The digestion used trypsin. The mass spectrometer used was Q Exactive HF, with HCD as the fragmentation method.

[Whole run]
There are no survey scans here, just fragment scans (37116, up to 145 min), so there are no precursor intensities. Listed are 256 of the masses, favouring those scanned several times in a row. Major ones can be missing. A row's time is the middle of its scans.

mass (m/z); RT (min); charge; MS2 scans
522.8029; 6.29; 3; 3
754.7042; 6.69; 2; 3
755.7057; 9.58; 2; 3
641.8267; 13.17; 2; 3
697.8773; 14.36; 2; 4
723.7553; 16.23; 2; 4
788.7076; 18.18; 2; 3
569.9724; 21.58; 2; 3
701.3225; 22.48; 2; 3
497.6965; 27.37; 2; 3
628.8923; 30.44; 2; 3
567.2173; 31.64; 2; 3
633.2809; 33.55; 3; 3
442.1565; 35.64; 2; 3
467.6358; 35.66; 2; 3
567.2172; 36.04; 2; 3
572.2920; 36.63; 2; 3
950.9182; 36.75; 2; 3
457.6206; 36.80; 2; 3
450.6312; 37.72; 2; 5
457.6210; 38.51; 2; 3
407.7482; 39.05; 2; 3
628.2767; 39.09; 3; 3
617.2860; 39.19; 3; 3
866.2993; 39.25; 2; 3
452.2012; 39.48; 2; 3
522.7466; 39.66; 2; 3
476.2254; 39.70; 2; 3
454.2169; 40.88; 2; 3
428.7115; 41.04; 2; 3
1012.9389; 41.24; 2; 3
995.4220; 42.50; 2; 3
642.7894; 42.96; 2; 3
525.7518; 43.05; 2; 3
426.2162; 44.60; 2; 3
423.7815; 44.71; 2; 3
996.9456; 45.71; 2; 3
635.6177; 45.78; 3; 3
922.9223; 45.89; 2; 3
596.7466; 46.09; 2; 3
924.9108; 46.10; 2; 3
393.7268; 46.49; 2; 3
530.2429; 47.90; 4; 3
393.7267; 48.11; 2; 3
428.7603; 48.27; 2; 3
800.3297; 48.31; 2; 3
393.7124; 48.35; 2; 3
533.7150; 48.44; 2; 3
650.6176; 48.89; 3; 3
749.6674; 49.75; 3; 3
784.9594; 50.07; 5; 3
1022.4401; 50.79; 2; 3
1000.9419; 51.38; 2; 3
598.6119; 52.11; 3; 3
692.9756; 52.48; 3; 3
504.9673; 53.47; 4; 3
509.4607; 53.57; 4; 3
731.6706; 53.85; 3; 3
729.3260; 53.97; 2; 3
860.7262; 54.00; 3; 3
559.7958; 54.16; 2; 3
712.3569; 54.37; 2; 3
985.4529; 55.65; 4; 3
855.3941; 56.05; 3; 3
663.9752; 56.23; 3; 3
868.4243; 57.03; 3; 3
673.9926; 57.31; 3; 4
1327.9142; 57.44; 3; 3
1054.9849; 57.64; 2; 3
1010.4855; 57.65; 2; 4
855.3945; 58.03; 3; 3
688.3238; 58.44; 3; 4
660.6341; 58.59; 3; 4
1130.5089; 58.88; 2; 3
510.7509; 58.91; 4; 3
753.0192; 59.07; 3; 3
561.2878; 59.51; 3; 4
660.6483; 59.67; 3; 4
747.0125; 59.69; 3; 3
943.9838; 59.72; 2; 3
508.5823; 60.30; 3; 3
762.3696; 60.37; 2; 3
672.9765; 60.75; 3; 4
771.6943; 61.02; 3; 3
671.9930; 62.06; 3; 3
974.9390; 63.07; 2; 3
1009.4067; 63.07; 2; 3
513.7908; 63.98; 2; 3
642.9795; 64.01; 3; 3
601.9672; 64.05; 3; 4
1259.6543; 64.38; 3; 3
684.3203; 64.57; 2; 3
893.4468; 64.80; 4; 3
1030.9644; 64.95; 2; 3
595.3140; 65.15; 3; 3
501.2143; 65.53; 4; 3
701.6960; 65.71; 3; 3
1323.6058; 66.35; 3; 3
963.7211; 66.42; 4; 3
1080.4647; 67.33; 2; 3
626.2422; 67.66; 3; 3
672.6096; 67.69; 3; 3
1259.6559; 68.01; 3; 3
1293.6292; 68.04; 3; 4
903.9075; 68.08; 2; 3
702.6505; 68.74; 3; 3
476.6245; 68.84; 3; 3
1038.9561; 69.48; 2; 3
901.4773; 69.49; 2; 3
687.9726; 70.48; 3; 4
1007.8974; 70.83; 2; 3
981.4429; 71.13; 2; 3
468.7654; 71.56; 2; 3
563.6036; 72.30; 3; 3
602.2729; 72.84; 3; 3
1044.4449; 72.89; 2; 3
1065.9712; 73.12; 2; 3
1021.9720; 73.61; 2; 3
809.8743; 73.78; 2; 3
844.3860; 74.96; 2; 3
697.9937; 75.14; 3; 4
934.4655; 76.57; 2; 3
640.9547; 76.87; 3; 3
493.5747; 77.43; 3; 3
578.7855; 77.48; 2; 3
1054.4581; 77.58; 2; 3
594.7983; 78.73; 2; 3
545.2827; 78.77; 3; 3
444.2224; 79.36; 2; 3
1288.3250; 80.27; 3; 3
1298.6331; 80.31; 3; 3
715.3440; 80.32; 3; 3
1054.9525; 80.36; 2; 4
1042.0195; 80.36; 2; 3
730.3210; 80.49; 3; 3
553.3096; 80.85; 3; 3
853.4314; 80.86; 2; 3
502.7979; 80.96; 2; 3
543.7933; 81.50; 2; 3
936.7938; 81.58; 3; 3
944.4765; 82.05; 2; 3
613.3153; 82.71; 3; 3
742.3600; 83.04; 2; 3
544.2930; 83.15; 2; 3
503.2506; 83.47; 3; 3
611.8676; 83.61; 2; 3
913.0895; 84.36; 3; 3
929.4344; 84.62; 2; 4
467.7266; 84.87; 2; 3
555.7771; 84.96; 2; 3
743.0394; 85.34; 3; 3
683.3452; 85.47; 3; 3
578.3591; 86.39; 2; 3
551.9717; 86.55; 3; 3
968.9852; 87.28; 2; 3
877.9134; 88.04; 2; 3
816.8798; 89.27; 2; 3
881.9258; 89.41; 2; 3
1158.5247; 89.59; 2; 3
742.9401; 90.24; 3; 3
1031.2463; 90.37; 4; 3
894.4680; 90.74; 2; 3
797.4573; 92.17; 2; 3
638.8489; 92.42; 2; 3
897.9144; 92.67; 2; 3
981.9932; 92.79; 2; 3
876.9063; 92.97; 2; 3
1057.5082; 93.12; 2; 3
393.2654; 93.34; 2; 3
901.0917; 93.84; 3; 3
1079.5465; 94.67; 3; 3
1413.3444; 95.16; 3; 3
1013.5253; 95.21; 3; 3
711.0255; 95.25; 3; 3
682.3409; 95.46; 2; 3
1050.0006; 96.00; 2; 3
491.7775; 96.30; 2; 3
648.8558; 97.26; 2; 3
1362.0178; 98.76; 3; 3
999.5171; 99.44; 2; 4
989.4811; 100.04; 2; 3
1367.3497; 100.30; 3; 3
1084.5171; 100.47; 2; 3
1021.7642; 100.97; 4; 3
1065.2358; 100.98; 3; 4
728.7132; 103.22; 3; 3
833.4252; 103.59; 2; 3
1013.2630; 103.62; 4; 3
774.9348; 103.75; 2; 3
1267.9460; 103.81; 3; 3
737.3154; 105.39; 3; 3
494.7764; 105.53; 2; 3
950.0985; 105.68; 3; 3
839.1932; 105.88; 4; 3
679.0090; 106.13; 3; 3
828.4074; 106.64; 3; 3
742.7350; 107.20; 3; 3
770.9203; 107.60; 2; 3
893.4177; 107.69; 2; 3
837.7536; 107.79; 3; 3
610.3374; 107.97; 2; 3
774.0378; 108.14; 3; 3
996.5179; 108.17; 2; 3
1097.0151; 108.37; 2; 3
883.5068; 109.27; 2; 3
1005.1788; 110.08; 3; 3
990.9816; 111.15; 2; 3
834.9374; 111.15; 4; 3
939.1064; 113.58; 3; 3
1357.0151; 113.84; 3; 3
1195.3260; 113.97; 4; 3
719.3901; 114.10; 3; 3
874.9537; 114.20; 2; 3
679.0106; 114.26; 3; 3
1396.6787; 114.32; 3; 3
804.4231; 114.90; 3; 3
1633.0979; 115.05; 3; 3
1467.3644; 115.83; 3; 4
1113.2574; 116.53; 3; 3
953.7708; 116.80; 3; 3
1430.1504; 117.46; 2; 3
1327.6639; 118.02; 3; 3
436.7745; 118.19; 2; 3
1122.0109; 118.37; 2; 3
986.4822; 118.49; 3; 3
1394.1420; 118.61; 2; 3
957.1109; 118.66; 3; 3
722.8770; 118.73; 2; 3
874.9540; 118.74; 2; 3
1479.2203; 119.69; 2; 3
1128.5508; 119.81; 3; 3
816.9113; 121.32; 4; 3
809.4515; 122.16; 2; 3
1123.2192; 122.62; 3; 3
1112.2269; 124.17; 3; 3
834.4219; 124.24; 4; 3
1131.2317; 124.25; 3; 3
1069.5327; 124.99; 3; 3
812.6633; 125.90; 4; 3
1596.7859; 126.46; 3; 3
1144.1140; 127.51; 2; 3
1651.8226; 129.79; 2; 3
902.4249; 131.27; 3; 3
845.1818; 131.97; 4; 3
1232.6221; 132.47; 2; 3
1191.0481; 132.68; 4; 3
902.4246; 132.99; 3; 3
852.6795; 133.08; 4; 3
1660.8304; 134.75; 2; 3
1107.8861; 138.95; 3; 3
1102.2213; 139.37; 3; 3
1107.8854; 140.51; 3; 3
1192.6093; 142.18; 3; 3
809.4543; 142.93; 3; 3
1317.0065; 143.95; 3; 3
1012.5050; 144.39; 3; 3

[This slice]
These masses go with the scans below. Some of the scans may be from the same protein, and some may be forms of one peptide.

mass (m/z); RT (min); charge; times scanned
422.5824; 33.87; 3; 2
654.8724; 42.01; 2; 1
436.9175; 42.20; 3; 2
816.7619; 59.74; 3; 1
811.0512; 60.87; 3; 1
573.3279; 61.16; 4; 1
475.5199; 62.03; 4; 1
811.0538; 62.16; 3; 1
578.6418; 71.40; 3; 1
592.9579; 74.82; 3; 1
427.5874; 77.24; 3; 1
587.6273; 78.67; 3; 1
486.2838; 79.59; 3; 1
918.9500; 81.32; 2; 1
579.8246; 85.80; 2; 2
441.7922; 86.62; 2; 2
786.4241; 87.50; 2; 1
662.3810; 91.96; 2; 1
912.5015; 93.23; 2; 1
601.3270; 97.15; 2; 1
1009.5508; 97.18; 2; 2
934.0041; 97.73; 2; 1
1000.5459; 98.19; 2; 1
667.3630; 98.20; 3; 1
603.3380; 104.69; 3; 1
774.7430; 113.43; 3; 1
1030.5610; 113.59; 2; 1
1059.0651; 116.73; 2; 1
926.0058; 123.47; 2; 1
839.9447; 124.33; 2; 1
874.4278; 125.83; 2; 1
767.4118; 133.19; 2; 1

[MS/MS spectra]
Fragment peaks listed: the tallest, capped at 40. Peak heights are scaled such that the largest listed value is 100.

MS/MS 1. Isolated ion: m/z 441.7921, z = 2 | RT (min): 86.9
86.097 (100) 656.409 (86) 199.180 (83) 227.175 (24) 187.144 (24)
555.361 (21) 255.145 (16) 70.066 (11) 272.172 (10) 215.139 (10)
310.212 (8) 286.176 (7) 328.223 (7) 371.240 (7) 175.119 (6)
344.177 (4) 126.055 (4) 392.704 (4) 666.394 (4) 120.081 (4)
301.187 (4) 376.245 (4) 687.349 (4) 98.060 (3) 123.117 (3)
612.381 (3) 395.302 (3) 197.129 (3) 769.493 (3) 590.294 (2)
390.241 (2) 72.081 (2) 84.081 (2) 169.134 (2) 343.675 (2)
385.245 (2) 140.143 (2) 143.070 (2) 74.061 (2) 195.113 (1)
Call: LITIAVPR (0.99)
Peaks accounted for: 70.066 P immonium; 72.081 V immonium; 74.061 T immonium; 86.097 L/I immonium; 169.134 internal VP-CO; 175.119 y1; 187.144 internal IT-CO; 197.129 internal VP; 199.180 a2; 215.139 internal IT; 227.175 b2; 255.145 y2-NH3; 272.172 y2; 286.176 internal TIA; 310.212 b3-H2O; 328.223 b3; 371.240 y3; 376.245 y7-H2O 2+; 385.245 internal TIAV; 555.361 y5; 656.409 y6; 769.493 y7

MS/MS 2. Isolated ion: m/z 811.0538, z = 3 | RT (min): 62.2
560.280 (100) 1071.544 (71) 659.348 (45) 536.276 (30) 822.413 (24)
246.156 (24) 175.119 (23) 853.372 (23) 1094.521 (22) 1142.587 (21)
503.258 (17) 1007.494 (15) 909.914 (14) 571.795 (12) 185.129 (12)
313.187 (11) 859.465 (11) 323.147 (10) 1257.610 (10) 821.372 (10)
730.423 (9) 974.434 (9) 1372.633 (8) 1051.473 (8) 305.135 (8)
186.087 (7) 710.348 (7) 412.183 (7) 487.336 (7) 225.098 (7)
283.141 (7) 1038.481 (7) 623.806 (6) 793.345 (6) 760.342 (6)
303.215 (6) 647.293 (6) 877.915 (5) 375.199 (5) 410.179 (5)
Call: AIQK[+43.0058]ELGEM[+15.9949]DDAPDENEALKR (0.90)
Peaks accounted for: 175.119 y1; 185.129 b2; 303.215 y2; 313.187 b3; 487.336 y4; 536.276 y9 2+; 571.795 y10 2+; 730.423 y6; 760.342 y13 2+; 821.372 y15-CH4SO 2+; 853.372 y15 2+; 859.465 y7; 877.915 y16-CH4SO 2+; 909.914 y16 2+; 974.434 y17 2+; 1051.473 y18-NH3 2+; 1071.544 y9; 1142.587 y10; 1257.610 y11; 1372.633 y12

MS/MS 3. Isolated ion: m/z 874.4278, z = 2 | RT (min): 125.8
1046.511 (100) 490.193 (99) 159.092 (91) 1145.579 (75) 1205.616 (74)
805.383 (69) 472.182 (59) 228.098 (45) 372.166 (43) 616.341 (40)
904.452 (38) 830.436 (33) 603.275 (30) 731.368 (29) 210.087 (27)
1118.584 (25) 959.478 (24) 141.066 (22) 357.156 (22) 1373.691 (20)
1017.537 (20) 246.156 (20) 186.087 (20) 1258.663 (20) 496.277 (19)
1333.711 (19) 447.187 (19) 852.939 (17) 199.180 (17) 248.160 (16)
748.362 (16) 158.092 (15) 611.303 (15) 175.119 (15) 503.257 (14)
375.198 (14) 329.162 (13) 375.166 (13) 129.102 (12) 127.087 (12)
Call: [+43.0058]-PSFDIVSEVDLQEAR (0.85) / something unlisted (0.15)
Peaks accounted for: 141.066 b1; 158.092 y1-NH3; 175.119 y1; 210.087 b2-H2O; 228.098 b2; 246.156 y2; 357.156 b3-H2O; 375.166 b3; 375.198 y3; 472.182 b4-H2O; 490.193 b4; 503.257 y4; 603.275 b5; 616.341 y5; 731.368 y6; 830.436 y7; 959.478 y8; 1046.511 y9; 1145.579 y10; 1258.663 y11; 1373.691 y12

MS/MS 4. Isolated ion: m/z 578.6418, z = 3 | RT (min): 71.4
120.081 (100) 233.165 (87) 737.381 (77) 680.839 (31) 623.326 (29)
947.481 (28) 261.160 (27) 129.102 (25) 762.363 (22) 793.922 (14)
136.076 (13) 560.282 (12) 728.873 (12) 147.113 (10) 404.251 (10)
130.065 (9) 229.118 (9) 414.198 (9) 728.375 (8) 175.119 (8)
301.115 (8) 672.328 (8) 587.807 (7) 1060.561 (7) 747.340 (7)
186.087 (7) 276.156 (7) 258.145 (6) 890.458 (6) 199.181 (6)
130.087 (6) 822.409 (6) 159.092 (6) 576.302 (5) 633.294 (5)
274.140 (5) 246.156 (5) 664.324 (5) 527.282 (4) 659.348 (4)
Call: unknown

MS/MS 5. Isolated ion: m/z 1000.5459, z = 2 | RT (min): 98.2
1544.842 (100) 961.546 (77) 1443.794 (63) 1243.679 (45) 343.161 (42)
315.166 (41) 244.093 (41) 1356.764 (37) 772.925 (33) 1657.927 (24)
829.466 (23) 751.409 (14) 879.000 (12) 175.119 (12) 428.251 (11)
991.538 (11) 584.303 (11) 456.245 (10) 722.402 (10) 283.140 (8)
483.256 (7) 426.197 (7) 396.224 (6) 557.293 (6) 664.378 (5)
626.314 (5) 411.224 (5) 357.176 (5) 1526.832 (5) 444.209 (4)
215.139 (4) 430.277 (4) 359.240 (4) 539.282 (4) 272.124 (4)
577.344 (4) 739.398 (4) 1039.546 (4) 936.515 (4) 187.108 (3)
Call: AGDVITSLN[-17.0265]GKPISSFAALR (0.75) / something unlisted (0.25)
Peaks accounted for: 175.119 y1; 215.139 internal IT; 244.093 b3; 272.124 internal GDV; 283.140 internal N[-17.0265]GK; 315.166 a4; 343.161 b4; 359.240 y3; 396.224 internal LN[-17.0265]GK; 428.251 a5; 430.277 y4; 456.245 b5; 539.282 b6-H2O; 557.293 b6; 577.344 y5; 626.314 b7-H2O; 664.378 y6; 722.402 y14 2+; 739.398 b8-H2O; 751.409 y7; 772.925 y15 2+; 829.466 y16 2+; 879.000 y17 2+; 936.515 y18 2+; 961.546 y9; 991.538 parent-H2O 2+; 1039.546 b11; 1243.679 y12; 1356.764 y13; 1443.794 y14; 1526.832 y15-H2O; 1544.842 y15; 1657.927 y16

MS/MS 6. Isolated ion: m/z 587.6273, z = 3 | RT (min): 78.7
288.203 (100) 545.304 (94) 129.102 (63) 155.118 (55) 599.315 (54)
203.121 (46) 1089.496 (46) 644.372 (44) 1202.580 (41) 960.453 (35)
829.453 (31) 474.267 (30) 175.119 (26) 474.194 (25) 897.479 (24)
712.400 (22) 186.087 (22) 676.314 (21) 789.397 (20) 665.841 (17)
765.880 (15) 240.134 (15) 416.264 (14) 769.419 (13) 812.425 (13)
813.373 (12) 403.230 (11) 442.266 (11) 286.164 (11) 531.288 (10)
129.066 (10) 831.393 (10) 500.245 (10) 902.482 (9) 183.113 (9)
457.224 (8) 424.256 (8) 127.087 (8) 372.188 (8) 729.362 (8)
Call: VMAEKLEFN[-17.0265]GQDLQR (0.50) / VMAEKLEFNGQ[-17.0265]DLQR (0.20) / something unlisted (0.30)
Positional isomers that this scan does not fully resolve.
Peaks accounted for under the best match: 175.119 y1; 203.121 a2; 416.264 y3; 442.266 internal AEKL; 531.288 y4; 665.841 y11 2+; 765.880 y13 2+; 831.393 y14 2+; 960.453 y8; 1089.496 y9; 1202.580 y10

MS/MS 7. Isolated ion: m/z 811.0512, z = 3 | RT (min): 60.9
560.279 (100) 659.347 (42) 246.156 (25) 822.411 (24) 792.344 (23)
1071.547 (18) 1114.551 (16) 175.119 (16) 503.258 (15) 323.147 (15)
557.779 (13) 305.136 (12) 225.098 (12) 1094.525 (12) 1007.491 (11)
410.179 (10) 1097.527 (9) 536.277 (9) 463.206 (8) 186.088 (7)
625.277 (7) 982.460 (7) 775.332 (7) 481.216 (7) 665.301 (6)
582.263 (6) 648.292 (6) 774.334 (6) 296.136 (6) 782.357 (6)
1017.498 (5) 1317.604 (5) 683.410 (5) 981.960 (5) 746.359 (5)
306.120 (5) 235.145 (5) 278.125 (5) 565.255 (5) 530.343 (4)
Call: AIQKELGEM[+15.9949]DDAPDENEALK[+43.0058]R (0.40) / something unlisted (0.60)
Peaks accounted for: 175.119 y1; 530.343 y4; 557.779 y9 2+; 683.410 b6; 1017.498 y8; 1097.527 y9-NH3; 1114.551 y9; 1317.604 b12

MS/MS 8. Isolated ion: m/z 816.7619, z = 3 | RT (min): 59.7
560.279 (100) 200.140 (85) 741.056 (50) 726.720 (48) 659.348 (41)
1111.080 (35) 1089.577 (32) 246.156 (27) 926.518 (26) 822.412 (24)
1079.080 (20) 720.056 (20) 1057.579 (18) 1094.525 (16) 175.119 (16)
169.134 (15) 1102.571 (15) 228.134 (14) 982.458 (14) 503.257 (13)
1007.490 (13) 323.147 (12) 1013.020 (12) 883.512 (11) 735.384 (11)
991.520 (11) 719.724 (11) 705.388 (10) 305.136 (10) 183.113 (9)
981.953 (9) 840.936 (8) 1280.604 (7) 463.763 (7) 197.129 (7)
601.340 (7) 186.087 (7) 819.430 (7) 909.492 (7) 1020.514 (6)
Call: NIPVGSTVHNVEM[+15.9949]KPGK[+43.0058]GGQLAR (0.35) / something unlisted (0.65)
Peaks accounted for: 175.119 y1; 200.140 a2; 228.134 b2; 246.156 y2; 463.763 y9 2+; 601.340 y6; 741.056 y21 3+; 840.936 y15 2+; 909.492 y9-NH3; 926.518 y9; 1013.020 y19 2+; 1079.080 y21-CH4SO 2+; 1102.571 y21-NH3 2+; 1111.080 y21 2+

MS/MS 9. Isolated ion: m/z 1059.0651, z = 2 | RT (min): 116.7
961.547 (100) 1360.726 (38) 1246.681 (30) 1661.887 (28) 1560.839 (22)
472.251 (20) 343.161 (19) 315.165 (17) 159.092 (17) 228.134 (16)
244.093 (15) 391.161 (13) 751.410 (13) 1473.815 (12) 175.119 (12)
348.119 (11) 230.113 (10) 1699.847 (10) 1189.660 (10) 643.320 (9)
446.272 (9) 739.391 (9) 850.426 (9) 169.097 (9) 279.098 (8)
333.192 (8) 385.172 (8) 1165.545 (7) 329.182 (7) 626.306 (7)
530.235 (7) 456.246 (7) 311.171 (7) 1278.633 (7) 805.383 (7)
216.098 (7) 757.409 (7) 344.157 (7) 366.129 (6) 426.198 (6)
Call: AGDVITSLNGK[+100.0160]PISSFAALR (0.90)
Peaks accounted for: 175.119 y1; 216.098 a3; 228.134 internal LN; 244.093 b3; 315.165 a4; 343.161 b4; 456.246 b5; 751.410 y7; 757.409 b8; 961.547 y9; 1189.660 y10; 1246.681 y11; 1360.726 y12; 1473.815 y13; 1560.839 y14; 1661.887 y15

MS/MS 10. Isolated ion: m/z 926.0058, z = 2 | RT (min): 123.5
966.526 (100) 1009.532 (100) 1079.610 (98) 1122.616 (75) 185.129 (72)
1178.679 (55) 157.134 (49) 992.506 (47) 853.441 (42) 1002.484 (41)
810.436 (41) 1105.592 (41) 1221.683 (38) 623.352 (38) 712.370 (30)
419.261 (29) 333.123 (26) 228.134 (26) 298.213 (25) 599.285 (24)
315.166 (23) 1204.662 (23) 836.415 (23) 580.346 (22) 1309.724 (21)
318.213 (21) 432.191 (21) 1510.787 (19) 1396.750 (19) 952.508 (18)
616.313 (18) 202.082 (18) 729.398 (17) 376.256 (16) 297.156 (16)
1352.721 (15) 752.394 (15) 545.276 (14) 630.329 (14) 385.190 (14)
Call: ALLNSMVIGVTEGFTK[+43.0058]K (0.85) / ALLNSMVIGVTEGFTKK[+43.0058] (0.05)
Positional isomers that this scan does not fully resolve.
Peaks accounted for under the best match: 157.134 a2; 185.129 b2; 202.082 internal NS; 228.134 internal LN; 297.156 internal LNS-H2O; 298.213 b3; 315.166 internal LNS; 318.213 y2; 333.123 internal NSM; 419.261 y3; 432.191 internal NSMV; 623.352 y5; 630.329 b6; 712.370 b7-NH3; 729.398 b7; 752.394 y6; 836.415 y7-NH3; 853.441 y7; 952.508 y8; 992.506 y9-NH3; 1009.532 y9; 1105.592 y10-NH3; 1122.616 y10; 1204.662 y11-NH3; 1221.683 y11; 1352.721 y12

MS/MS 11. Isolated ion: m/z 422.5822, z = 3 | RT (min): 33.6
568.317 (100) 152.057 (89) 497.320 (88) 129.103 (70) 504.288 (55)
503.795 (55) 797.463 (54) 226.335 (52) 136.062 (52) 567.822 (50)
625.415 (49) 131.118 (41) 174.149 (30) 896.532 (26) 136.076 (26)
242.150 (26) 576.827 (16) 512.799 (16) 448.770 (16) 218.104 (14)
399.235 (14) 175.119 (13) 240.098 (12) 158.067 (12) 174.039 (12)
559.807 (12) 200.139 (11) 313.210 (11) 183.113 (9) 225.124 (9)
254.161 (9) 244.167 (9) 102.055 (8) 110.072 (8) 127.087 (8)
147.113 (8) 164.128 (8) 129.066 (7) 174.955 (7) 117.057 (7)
Call: LQQVGDKPRPK (0.99)
Peaks accounted for: 129.103 y1-H2O; 147.113 y1; 225.124 b2-NH3; 242.150 b2; 244.167 y2; 254.161 internal PR; 313.210 y5 2+; 399.235 y7 2+; 448.770 y8 2+; 497.320 y4; 503.795 y9-H2O 2+; 504.288 y9-NH3 2+; 512.799 y9 2+; 567.822 y10-H2O 2+; 568.317 y10-NH3 2+; 576.827 y10 2+; 625.415 y5; 797.463 y7; 896.532 y8

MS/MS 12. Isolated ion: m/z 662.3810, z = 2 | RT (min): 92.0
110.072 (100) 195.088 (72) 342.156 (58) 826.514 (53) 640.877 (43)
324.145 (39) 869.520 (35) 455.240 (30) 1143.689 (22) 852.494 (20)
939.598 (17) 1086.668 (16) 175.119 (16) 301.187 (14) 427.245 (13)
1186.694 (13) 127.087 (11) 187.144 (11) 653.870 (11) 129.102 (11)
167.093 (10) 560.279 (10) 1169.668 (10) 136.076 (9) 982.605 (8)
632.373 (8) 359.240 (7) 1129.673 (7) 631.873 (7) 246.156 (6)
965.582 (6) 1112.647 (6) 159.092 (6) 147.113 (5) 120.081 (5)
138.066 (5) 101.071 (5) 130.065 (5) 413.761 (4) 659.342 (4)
Call: HGFLPLK[+43.0058]EIAR (0.80) / something unlisted (0.20)
Peaks accounted for: 110.072 H immonium; 120.081 F immonium; 167.093 a2; 175.119 y1; 195.088 b2; 246.156 y2; 324.145 b3-H2O; 342.156 b3; 359.240 y3; 427.245 a4; 455.240 b4; 653.870 parent-NH3 2+; 852.494 y7-NH3; 869.520 y7; 965.582 y8-NH3; 982.605 y8; 1112.647 y9-NH3; 1129.673 y9; 1169.668 y10-NH3; 1186.694 y10

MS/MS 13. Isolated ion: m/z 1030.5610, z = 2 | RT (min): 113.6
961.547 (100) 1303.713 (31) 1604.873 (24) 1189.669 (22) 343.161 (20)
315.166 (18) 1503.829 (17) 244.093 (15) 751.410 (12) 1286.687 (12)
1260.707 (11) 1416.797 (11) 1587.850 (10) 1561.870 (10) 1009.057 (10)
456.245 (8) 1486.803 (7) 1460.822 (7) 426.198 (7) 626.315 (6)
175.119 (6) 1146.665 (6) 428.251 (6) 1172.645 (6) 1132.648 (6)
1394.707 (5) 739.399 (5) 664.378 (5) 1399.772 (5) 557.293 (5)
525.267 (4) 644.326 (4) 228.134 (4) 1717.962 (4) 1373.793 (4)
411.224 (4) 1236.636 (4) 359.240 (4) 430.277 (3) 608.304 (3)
Relative to scan 9, the neutral mass is about 57.01 Da lighter. Recurring here: scan 9's b3, b4, b5, y1, y7 and y9. Moved by the same mass: that scan's y10 to 1132.648, y11 to 1189.669, y12 to 1303.713, y13 to 1416.797, y14 to 1503.829.
Call: AGDVITSLNGK[+43.0058]PISSFAALR (0.90)
Peaks accounted for: 175.119 y1; 228.134 internal LN; 244.093 b3; 315.166 a4; 343.161 b4; 359.240 y3; 428.251 a5; 430.277 y4; 456.245 b5; 557.293 b6; 626.315 b7-H2O; 644.326 b7; 664.378 y6; 739.399 b8-H2O; 751.410 y7; 961.547 y9; 1132.648 y10; 1172.645 y11-NH3; 1189.669 y11; 1286.687 y12-NH3; 1303.713 y12; 1399.772 y13-NH3; 1416.797 y13; 1486.803 y14-NH3; 1503.829 y14; 1587.850 y15-NH3; 1604.873 y15; 1717.962 y16

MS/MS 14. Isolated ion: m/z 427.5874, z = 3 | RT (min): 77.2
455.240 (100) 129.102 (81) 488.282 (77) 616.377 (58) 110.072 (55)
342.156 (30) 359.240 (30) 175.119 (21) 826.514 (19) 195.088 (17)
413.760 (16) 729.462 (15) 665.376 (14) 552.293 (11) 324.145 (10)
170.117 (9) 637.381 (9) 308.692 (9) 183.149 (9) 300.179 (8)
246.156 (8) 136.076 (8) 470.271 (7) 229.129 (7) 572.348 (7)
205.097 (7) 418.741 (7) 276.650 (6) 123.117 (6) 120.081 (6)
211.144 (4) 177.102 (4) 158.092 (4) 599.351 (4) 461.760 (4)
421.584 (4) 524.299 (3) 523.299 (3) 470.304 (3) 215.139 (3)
Call: HGFLPLKEIAR (0.99)
Peaks accounted for: 110.072 H immonium; 120.081 F immonium; 158.092 y1-NH3; 175.119 y1; 177.102 internal GF-CO; 183.149 internal LP-CO; 195.088 b2; 205.097 internal GF; 211.144 internal LP; 229.129 y2-NH3; 246.156 y2; 276.650 b5 2+; 300.179 y5-NH3 2+; 308.692 y5 2+; 324.145 b3-H2O; 342.156 b3; 359.240 y3; 413.760 y7 2+; 421.584 parent-H2O 3+; 455.240 b4; 461.760 b8 2+; 470.271 y4-H2O; 470.304 y8 2+; 488.282 y4; 524.299 a5; 552.293 b5; 572.348 y10 2+; 599.351 y5-NH3; 616.377 y5; 637.381 a6; 665.376 b6; 729.462 y6; 826.514 y7

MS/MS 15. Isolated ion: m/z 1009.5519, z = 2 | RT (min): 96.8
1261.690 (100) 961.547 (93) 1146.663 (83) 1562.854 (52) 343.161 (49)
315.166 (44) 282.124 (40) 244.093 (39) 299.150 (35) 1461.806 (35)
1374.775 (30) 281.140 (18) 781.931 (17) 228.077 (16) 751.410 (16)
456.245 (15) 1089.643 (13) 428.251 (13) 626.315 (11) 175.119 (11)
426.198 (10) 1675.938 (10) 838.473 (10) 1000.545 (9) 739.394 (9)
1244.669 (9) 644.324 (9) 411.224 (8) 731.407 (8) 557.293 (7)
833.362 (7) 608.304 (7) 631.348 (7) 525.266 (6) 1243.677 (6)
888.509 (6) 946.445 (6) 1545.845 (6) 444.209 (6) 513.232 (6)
Compared with scan 13, this peptide measures about 42.02 Da lighter. Shared peaks include that scan's b3, b4, b5, b6, b7, y1, y7 and y9. Moved by the same mass: scan 13's y12 to 1261.690, y13 to 1374.775, y14 to 1461.806, y15 to 1562.854, y16 to 1675.938.
Call: AGDVITSLN[+0.9840]GKPISSFAALR (0.99)
Peaks accounted for: 175.119 y1; 244.093 b3; 315.166 a4; 343.161 b4; 428.251 a5; 456.245 b5; 557.293 b6; 626.315 b7-H2O; 631.348 y12 2+; 644.324 b7; 731.407 y14 2+; 739.394 b8-H2O; 751.410 y7; 781.931 y15 2+; 838.473 y16 2+; 961.547 y9; 1000.545 parent-H2O 2+; 1089.643 y10; 1146.663 y11; 1243.677 y12-H2O; 1244.669 y12-NH3; 1261.690 y12; 1374.775 y13; 1461.806 y14; 1562.854 y15; 1675.938 y16

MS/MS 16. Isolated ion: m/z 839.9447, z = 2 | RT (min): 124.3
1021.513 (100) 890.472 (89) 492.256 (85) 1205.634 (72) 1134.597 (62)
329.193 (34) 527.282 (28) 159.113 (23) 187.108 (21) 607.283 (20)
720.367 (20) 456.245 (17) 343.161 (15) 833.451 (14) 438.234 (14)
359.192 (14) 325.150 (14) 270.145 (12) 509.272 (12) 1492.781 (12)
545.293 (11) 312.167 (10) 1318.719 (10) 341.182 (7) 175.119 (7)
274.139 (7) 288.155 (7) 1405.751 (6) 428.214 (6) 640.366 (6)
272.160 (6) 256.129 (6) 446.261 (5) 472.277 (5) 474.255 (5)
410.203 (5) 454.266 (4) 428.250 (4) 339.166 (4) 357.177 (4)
Call: SVSSLAIMGLIDFP[+15.9949]GR (0.99)
Peaks accounted for: 159.113 a2; 175.119 y1; 187.108 b2; 256.129 b3-H2O; 270.145 internal SSL-H2O; 272.160 internal SLA; 274.139 b3; 288.155 internal SSL; 343.161 b4-H2O; 359.192 internal SSLA; 446.261 a5; 456.245 b5-H2O; 474.255 b5; 492.256 y4; 527.282 b6-H2O; 545.293 b6; 607.283 y5; 640.366 b7-H2O; 720.367 y6; 833.451 y7; 890.472 y8; 1021.513 y9; 1134.597 y10; 1205.634 y11; 1318.719 y12; 1405.751 y13; 1492.781 y14

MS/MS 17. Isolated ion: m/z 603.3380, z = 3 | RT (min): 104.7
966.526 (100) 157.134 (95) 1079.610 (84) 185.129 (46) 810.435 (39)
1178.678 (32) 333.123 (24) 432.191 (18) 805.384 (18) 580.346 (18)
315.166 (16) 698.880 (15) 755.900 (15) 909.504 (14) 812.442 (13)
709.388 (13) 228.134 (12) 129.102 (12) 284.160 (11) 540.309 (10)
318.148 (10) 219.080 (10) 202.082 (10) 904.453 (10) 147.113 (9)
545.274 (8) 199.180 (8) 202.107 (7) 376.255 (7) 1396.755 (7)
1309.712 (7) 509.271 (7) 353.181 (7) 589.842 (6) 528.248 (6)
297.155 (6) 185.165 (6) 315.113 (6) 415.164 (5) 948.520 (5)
Against scan 10, this peptide measures about 43.00 Da lighter. The peaks in common include scan 10's b2. Shifted by that mass: scan 10's y3 to 376.255, y5 to 580.346, y6 to 709.388, y7 to 810.435, y8 to 909.504.
Call: ALLNSMVIGVTEGFTKK (0.99)
Peaks accounted for: 129.102 y1-H2O; 147.113 y1; 157.134 a2; 185.129 b2; 202.082 internal NS; 219.080 internal SM; 228.134 internal LN; 297.155 internal LNS-H2O; 315.113 internal NSM-H2O; 315.166 internal LNS; 318.148 internal SMV; 333.123 internal NSM; 376.255 y3; 432.191 internal NSMV; 540.309 y10 2+; 580.346 y5; 589.842 y11 2+; 698.880 y13 2+; 709.388 y6; 755.900 y14 2+; 810.435 y7; 812.442 y15 2+; 909.504 y8; 948.520 y9-H2O; 966.526 y9; 1079.610 y10; 1178.678 y11; 1309.712 y12; 1396.755 y13

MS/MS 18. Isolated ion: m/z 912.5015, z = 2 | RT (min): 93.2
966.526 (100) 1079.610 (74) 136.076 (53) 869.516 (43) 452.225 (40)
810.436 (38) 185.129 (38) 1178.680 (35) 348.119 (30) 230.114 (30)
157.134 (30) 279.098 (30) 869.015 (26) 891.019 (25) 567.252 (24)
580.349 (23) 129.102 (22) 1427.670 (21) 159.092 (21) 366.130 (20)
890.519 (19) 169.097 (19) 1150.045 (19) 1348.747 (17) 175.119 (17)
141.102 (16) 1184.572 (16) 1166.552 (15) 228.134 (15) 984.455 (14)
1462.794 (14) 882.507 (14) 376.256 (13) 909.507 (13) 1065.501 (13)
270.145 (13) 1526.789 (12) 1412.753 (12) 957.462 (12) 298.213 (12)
Against scan 17, this peptide measures about 16.00 Da heavier. Recurring here: scan 17's b2, y3, y5, y7, y8, y9, y10 and y11. Moved by the same mass: scan 17's y13 to 1412.753.
Call: ALLNSM[+15.9949]VIGVTEGFTKK (0.99)
Peaks accounted for: 129.102 y1-H2O; 157.134 a2; 185.129 b2; 298.213 b3; 376.256 y3; 580.349 y5; 810.436 y7; 909.507 y8; 966.526 y9; 1079.610 y10; 1178.680 y11; 1348.747 y13-CH4SO; 1412.753 y13; 1462.794 y14-CH4SO; 1526.789 y14

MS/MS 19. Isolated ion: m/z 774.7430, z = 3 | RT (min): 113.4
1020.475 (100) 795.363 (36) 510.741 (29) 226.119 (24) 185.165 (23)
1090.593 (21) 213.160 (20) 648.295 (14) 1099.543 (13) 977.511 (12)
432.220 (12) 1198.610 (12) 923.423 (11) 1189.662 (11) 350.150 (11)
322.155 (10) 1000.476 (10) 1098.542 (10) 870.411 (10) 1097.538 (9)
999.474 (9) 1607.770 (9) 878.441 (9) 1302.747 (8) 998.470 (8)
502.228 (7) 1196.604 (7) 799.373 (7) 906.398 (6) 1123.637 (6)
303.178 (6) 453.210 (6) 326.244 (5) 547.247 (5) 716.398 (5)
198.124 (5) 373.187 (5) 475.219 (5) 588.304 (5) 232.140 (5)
Call: unassigned

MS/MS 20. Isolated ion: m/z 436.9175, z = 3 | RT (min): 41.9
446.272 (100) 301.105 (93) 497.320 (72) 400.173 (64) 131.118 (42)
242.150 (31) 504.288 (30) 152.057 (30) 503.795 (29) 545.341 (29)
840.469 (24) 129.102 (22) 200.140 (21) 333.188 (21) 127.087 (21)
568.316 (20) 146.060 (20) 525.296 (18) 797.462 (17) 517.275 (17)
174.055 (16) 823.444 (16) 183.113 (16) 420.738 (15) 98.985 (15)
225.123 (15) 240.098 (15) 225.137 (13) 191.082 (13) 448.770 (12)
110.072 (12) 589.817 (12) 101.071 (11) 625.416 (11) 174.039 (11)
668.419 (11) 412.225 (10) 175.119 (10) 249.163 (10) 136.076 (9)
Call: LQQVGDK[+43.0058]PRPK (0.40) / something unlisted (0.60)
Peaks accounted for: 101.071 Q immonium; 129.102 y1-H2O; 225.123 b2-NH3; 242.150 b2; 249.163 y4 2+; 412.225 y7-NH3 2+; 420.738 y7 2+; 497.320 y4; 525.296 y9-H2O 2+; 589.817 y10-NH3 2+; 668.419 y5; 823.444 y7-NH3; 840.469 y7

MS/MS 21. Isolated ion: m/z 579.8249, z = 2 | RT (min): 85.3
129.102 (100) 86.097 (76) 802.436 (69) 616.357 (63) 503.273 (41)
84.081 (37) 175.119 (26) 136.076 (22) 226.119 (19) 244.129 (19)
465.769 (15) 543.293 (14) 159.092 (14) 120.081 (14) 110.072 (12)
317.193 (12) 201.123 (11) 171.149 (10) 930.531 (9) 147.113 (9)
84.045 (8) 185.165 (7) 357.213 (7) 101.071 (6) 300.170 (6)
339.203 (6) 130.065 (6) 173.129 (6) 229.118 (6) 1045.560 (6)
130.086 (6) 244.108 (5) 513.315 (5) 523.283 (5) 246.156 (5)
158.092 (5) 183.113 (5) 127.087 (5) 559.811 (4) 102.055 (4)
Call: LDKWLWAAR (0.99)
Peaks accounted for: 84.081 K-NH3 immonium; 86.097 L/I immonium; 158.092 y1-NH3; 159.092 W immonium; 175.119 y1; 201.123 a2; 229.118 b2; 244.129 internal DK; 246.156 y2; 300.170 y3-NH3; 317.193 y3; 339.203 b3-H2O; 357.213 b3; 465.769 y7 2+; 503.273 y4; 523.283 y8 2+; 543.293 b4; 616.357 y5; 802.436 y6; 930.531 y7; 1045.560 y8

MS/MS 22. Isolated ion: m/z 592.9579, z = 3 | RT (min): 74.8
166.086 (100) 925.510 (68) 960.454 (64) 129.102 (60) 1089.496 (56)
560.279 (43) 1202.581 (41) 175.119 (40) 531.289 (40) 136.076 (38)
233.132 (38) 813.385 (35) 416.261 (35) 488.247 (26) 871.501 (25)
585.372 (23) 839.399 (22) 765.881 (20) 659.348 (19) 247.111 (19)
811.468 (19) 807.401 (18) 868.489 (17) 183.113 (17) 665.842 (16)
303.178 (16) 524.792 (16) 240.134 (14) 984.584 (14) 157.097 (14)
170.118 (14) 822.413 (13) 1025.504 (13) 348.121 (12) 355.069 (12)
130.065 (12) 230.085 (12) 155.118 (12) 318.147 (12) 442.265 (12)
Call: VM[+15.9949]AEKLEFN[-17.0265]GQDLQR (0.70) / something unlisted (0.30)
Peaks accounted for: 175.119 y1; 183.113 b2-CH4SO; 247.111 b2; 303.178 y2; 318.147 b3; 348.121 internal M[+15.9949]AE; 416.261 y3; 442.265 internal AEKL; 531.289 y4; 659.348 y5; 665.842 y11 2+; 765.881 y13 2+; 807.401 y14-CH4SO 2+; 813.385 y7; 839.399 y14 2+; 960.454 y8; 1089.496 y9; 1202.581 y10

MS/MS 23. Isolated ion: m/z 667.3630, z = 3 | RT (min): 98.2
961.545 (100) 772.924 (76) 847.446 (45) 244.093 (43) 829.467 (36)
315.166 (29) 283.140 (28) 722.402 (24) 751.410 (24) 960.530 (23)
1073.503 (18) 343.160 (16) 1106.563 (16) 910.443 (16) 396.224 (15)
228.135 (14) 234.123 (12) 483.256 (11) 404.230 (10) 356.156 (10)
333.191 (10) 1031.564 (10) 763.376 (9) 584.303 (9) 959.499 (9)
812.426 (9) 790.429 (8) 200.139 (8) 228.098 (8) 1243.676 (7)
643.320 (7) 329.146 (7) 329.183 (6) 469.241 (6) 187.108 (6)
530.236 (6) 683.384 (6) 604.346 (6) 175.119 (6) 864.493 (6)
Call: AGDVITSLN[-17.0265]GKPISSFAALR (0.40) / something unlisted (0.60)
Peaks accounted for: 175.119 y1; 244.093 b3; 283.140 internal N[-17.0265]GK; 315.166 a4; 343.160 b4; 396.224 internal LN[-17.0265]GK; 722.402 y14 2+; 751.410 y7; 772.924 y15 2+; 812.426 b17-H2O 2+; 829.467 y16 2+; 864.493 y8; 961.545 y9; 1243.676 y12

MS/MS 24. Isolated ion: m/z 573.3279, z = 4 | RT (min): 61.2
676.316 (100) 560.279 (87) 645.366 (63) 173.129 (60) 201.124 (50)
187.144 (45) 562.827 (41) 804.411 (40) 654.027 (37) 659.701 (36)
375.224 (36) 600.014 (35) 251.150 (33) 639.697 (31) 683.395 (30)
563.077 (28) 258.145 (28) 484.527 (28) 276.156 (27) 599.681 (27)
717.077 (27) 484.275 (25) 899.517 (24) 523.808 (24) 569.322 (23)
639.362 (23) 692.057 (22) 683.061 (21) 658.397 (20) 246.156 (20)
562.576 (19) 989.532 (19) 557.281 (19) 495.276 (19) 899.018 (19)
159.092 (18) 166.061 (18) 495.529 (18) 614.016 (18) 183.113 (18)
Call: VTIHTARPGIVIGK[+43.0058]KGEDVEK (0.30) / something unlisted (0.70)
Peaks accounted for: 173.129 a2; 183.113 b2-H2O; 201.124 b2; 258.145 y2-H2O; 276.156 y2; 375.224 y3; 523.808 b10 2+; 614.016 y17 3+; 639.362 b18 3+; 639.697 b18 3+ iso1; 658.397 b13 2+; 659.701 y18 3+; 676.316 y6; 804.411 y7

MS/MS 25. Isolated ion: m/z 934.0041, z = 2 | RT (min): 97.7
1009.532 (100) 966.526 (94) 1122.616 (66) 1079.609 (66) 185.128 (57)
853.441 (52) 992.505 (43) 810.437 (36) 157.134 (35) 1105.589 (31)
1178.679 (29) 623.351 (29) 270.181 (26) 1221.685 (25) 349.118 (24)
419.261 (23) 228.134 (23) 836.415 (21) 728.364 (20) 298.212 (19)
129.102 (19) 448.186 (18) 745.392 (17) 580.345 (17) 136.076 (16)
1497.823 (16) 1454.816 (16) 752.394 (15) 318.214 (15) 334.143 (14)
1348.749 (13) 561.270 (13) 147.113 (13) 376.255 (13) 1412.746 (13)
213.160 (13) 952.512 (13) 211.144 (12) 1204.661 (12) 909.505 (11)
Compared with scan 10, the neutral mass is about 16.00 Da heavier. Recurring here: that scan's y3, y5, y6, y7, y8, y9, y10 and y11. Moved by the same mass: scan 10's b7 to 745.392.
Call: ALLNSM[+15.9949]VIGVTEGFTK[+43.0058]K (0.90)
Peaks accounted for: 129.102 y1-H2O; 147.113 y1; 157.134 a2; 185.128 b2; 213.160 internal VI; 228.134 internal LN; 270.181 internal VIG; 298.212 b3; 318.214 y2; 334.143 internal SM[+15.9949]V; 349.118 internal NSM[+15.9949]; 419.261 y3; 448.186 internal NSM[+15.9949]V; 623.351 y5; 728.364 b7-NH3; 745.392 b7; 752.394 y6; 836.415 y7-NH3; 853.441 y7; 952.512 y8; 992.505 y9-NH3; 1009.532 y9; 1105.589 y10-NH3; 1122.616 y10; 1204.661 y11-NH3; 1221.685 y11

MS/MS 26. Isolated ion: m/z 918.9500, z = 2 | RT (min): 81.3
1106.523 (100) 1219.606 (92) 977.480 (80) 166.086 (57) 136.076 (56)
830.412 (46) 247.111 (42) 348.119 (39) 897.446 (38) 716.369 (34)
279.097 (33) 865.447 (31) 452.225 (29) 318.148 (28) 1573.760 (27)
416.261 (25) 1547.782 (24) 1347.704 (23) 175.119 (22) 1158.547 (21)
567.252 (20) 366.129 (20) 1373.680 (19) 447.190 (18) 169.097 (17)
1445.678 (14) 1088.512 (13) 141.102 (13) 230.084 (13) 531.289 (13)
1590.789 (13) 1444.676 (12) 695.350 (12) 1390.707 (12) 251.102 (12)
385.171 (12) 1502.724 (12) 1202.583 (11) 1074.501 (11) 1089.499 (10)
Call: VM[+15.9949]AEK[+43.0058]LEFNGQDLQR (0.90)
Peaks accounted for: 175.119 y1; 247.111 b2; 318.148 b3; 348.119 internal M[+15.9949]AE; 416.261 y3; 447.190 b4; 531.289 y4; 716.369 y6; 830.412 y7; 977.480 y8; 1088.512 y9-H2O; 1089.499 y9-NH3; 1106.523 y9; 1202.583 y10-NH3; 1219.606 y10; 1373.680 y11-NH3; 1390.707 y11; 1502.724 y12-NH3; 1573.760 y13-NH3; 1590.789 y13

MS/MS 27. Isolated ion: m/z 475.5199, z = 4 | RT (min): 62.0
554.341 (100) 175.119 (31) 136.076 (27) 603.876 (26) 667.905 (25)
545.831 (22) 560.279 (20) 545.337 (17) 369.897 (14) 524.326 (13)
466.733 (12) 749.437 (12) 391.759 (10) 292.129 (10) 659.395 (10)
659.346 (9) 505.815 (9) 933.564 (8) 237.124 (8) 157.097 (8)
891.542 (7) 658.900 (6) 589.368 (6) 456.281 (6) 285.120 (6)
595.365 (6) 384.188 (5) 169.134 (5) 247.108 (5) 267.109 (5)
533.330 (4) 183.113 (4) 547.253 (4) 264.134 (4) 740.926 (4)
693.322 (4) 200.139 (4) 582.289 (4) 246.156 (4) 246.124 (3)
Call: VGGSTYQVPVEVRPVRR (0.99)
Peaks accounted for: 136.076 Y immonium; 157.097 b2; 175.119 y1; 264.134 internal YQ-CO; 292.129 internal YQ; 369.897 y9 3+; 384.188 b5-H2O; 391.759 y6 2+; 456.281 y7 2+; 505.815 y8 2+; 545.337 y9-H2O 2+; 545.831 y9-NH3 2+; 547.253 b6-H2O; 554.341 y9 2+; 595.365 y10-NH3 2+; 603.876 y10 2+; 658.900 y11-H2O 2+; 659.395 y11-NH3 2+; 667.905 y11 2+; 693.322 b7; 740.926 y12-NH3 2+; 749.437 y12 2+

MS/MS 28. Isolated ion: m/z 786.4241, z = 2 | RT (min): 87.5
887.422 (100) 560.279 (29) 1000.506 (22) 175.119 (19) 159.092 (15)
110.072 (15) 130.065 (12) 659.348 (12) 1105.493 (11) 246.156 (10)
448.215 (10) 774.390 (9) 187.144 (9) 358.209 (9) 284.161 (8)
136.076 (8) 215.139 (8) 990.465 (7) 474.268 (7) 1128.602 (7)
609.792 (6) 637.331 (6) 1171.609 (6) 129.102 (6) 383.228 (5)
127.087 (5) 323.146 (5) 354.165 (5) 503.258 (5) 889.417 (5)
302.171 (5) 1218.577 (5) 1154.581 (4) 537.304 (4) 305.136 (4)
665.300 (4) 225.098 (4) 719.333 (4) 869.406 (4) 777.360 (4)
Call: TLSVK[+43.0058]IPAGVDTGDR (0.90)
Peaks accounted for: 175.119 y1; 187.144 a2; 215.139 b2; 284.161 b3-H2O; 302.171 b3; 358.209 internal SVK[+43.0058]; 383.228 b4-H2O; 448.215 y4; 719.333 y7; 869.406 y9-H2O; 887.422 y9; 1000.506 y10; 1154.581 y11-NH3; 1171.609 y11

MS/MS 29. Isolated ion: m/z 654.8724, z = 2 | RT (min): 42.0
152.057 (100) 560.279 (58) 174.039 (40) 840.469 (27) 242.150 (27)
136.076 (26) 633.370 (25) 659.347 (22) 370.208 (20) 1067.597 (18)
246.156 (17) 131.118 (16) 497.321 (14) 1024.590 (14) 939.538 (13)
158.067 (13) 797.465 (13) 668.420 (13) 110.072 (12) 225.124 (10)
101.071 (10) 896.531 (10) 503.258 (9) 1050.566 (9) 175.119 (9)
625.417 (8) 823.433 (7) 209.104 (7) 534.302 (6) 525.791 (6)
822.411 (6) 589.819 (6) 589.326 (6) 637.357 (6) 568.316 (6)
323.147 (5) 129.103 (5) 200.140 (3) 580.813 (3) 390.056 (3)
Compared with scan 11, the neutral mass is about 43.01 Da heavier. Shared peaks include scan 11's b2 and y4. Moved by the same mass, divided by the ion's charge: that scan's y5 to 668.420, y7 to 840.469, y8 to 939.538, y9 2+ to 534.302.
Call: LQQVGDK[+43.0058]PRPK (0.85) / something unlisted (0.15)
Peaks accounted for: 101.071 Q immonium; 129.103 y1-H2O; 225.124 b2-NH3; 242.150 b2; 370.208 b3; 497.321 y4; 525.791 y9-NH3 2+; 534.302 y9 2+; 589.326 y10-H2O 2+; 589.819 y10-NH3 2+; 668.420 y5; 840.469 y7; 939.538 y8; 1050.566 y9-NH3; 1067.597 y9

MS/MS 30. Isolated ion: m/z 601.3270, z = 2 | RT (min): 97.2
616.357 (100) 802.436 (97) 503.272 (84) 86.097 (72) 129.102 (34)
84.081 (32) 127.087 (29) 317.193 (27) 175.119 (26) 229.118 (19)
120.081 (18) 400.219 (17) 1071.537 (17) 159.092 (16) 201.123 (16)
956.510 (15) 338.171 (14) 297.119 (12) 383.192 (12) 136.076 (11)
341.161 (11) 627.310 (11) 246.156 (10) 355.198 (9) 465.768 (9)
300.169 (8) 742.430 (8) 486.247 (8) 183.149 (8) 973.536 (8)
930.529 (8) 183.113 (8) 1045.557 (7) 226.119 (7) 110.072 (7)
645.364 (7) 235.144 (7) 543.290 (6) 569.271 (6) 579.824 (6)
Against scan 21, this peptide measures about 43.00 Da heavier. Shared peaks include scan 21's y2, y3, y4, y5, y6, y7, y7 2+ and y8. Shifted by that mass: that scan's b3 to 400.219.
Call: [+43.0058]-LDKWLWAAR (0.55) / LDK[+43.0058]WLWAAR (0.30)
Positional isomers that this scan does not fully resolve.
Peaks accounted for under the best match: 84.081 K-NH3 immonium; 86.097 L/I immonium; 129.102 a1; 159.092 W immonium; 175.119 y1; 246.156 y2; 300.169 y3-NH3; 317.193 y3; 383.192 b3-NH3; 400.219 b3; 465.768 y7 2+; 486.247 y4-NH3; 503.272 y4; 543.290 internal DKWL; 569.271 b4-NH3; 616.357 y5; 802.436 y6; 930.529 y7; 1045.557 y8

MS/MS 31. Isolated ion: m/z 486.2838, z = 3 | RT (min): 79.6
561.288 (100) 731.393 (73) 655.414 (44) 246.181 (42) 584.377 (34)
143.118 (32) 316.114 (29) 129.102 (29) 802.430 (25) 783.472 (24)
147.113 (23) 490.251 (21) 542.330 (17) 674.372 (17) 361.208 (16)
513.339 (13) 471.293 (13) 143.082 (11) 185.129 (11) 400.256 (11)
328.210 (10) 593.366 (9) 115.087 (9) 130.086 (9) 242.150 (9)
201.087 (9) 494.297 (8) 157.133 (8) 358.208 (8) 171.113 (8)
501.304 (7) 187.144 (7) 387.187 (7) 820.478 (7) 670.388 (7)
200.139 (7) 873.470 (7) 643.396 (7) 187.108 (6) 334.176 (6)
Call: SKAILAAAGIAEN[+0.9840]VK (0.99)
Peaks accounted for: 115.087 internal AA-CO; 129.102 y1-H2O; 130.086 y1-NH3; 143.082 internal AA; 143.118 internal GI-CO; 147.113 y1; 157.133 internal AI-CO; 171.113 internal GI; 185.129 internal AI; 200.139 internal KA; 201.087 internal AE; 242.150 internal AGI; 246.181 y2; 316.114 internal AEN[+0.9840]; 328.210 b7 2+; 361.208 y3; 400.256 b4; 490.251 y4; 513.339 b5; 561.288 y5; 584.377 b6; 655.414 b7; 674.372 y6; 731.393 y7; 783.472 b9; 802.430 y8; 873.470 y9

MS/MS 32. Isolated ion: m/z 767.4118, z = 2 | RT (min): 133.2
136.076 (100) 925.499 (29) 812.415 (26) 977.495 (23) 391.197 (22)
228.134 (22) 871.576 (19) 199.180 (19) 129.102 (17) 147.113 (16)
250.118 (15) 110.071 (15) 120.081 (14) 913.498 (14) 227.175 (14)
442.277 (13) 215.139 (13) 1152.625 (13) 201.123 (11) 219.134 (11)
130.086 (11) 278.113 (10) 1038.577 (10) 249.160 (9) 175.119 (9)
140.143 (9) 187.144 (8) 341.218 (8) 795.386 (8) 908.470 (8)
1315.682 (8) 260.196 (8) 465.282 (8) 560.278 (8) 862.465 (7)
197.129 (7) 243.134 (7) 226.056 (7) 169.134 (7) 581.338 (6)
Call: LGVENDIALLNYLS (0.90)
Peaks accounted for: 136.076 Y immonium; 201.123 y2-H2O; 219.134 y2; 341.218 internal LLN; 391.197 internal LNY; 795.386 b8-NH3; 812.415 b8; 908.470 b9-NH3; 925.499 b9; 1038.577 b10; 1152.625 b11; 1315.682 b12

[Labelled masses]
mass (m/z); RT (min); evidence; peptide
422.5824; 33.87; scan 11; LQQVGDKPRPK
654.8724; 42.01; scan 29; LQQVGDK[+43.0058]PRPK
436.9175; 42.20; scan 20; LQQVGDK[+43.0058]PRPK (only a guess)
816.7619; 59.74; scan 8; NIPVGSTVHNVEM[+15.9949]KPGK[+43.0058]GGQLAR (only a guess)
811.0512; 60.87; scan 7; AIQKELGEM[+15.9949]DDAPDENEALK[+43.0058]R (only a guess)
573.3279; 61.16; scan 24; VTIHTARPGIVIGK[+43.0058]KGEDVEK (only a guess)
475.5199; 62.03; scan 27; VGGSTYQVPVEVRPVRR
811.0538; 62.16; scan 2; AIQK[+43.0058]ELGEM[+15.9949]DDAPDENEALKR
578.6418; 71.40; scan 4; no label
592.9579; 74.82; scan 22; VM[+15.9949]AEKLEFN[-17.0265]GQDLQR (uncertain)
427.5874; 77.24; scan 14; HGFLPLKEIAR
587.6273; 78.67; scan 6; VMAEKLEFN[-17.0265]GQDLQR (uncertain)
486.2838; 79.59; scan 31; SKAILAAAGIAEN[+0.9840]VK
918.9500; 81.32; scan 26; VM[+15.9949]AEK[+43.0058]LEFNGQDLQR
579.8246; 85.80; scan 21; LDKWLWAAR
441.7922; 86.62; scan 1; LITIAVPR
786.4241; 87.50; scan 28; TLSVK[+43.0058]IPAGVDTGDR
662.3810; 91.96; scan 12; HGFLPLK[+43.0058]EIAR (uncertain)
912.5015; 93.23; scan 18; ALLNSM[+15.9949]VIGVTEGFTKK
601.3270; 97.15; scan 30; [+43.0058]-LDKWLWAAR (site uncertain)
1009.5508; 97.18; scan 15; AGDVITSLN[+0.9840]GKPISSFAALR
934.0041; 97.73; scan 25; ALLNSM[+15.9949]VIGVTEGFTK[+43.0058]K
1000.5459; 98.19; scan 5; AGDVITSLN[-17.0265]GKPISSFAALR (uncertain)
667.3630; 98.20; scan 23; AGDVITSLN[-17.0265]GKPISSFAALR (only a guess)
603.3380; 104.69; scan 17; ALLNSMVIGVTEGFTKK
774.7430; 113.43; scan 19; no label
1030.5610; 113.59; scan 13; AGDVITSLNGK[+43.0058]PISSFAALR
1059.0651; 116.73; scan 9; AGDVITSLNGK[+100.0160]PISSFAALR
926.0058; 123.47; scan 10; ALLNSMVIGVTEGFTK[+43.0058]K (site uncertain)
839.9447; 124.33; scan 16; SVSSLAIMGLIDFP[+15.9949]GR
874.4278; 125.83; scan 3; [+43.0058]-PSFDIVSEVDLQEAR
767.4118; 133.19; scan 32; LGVENDIALLNYLS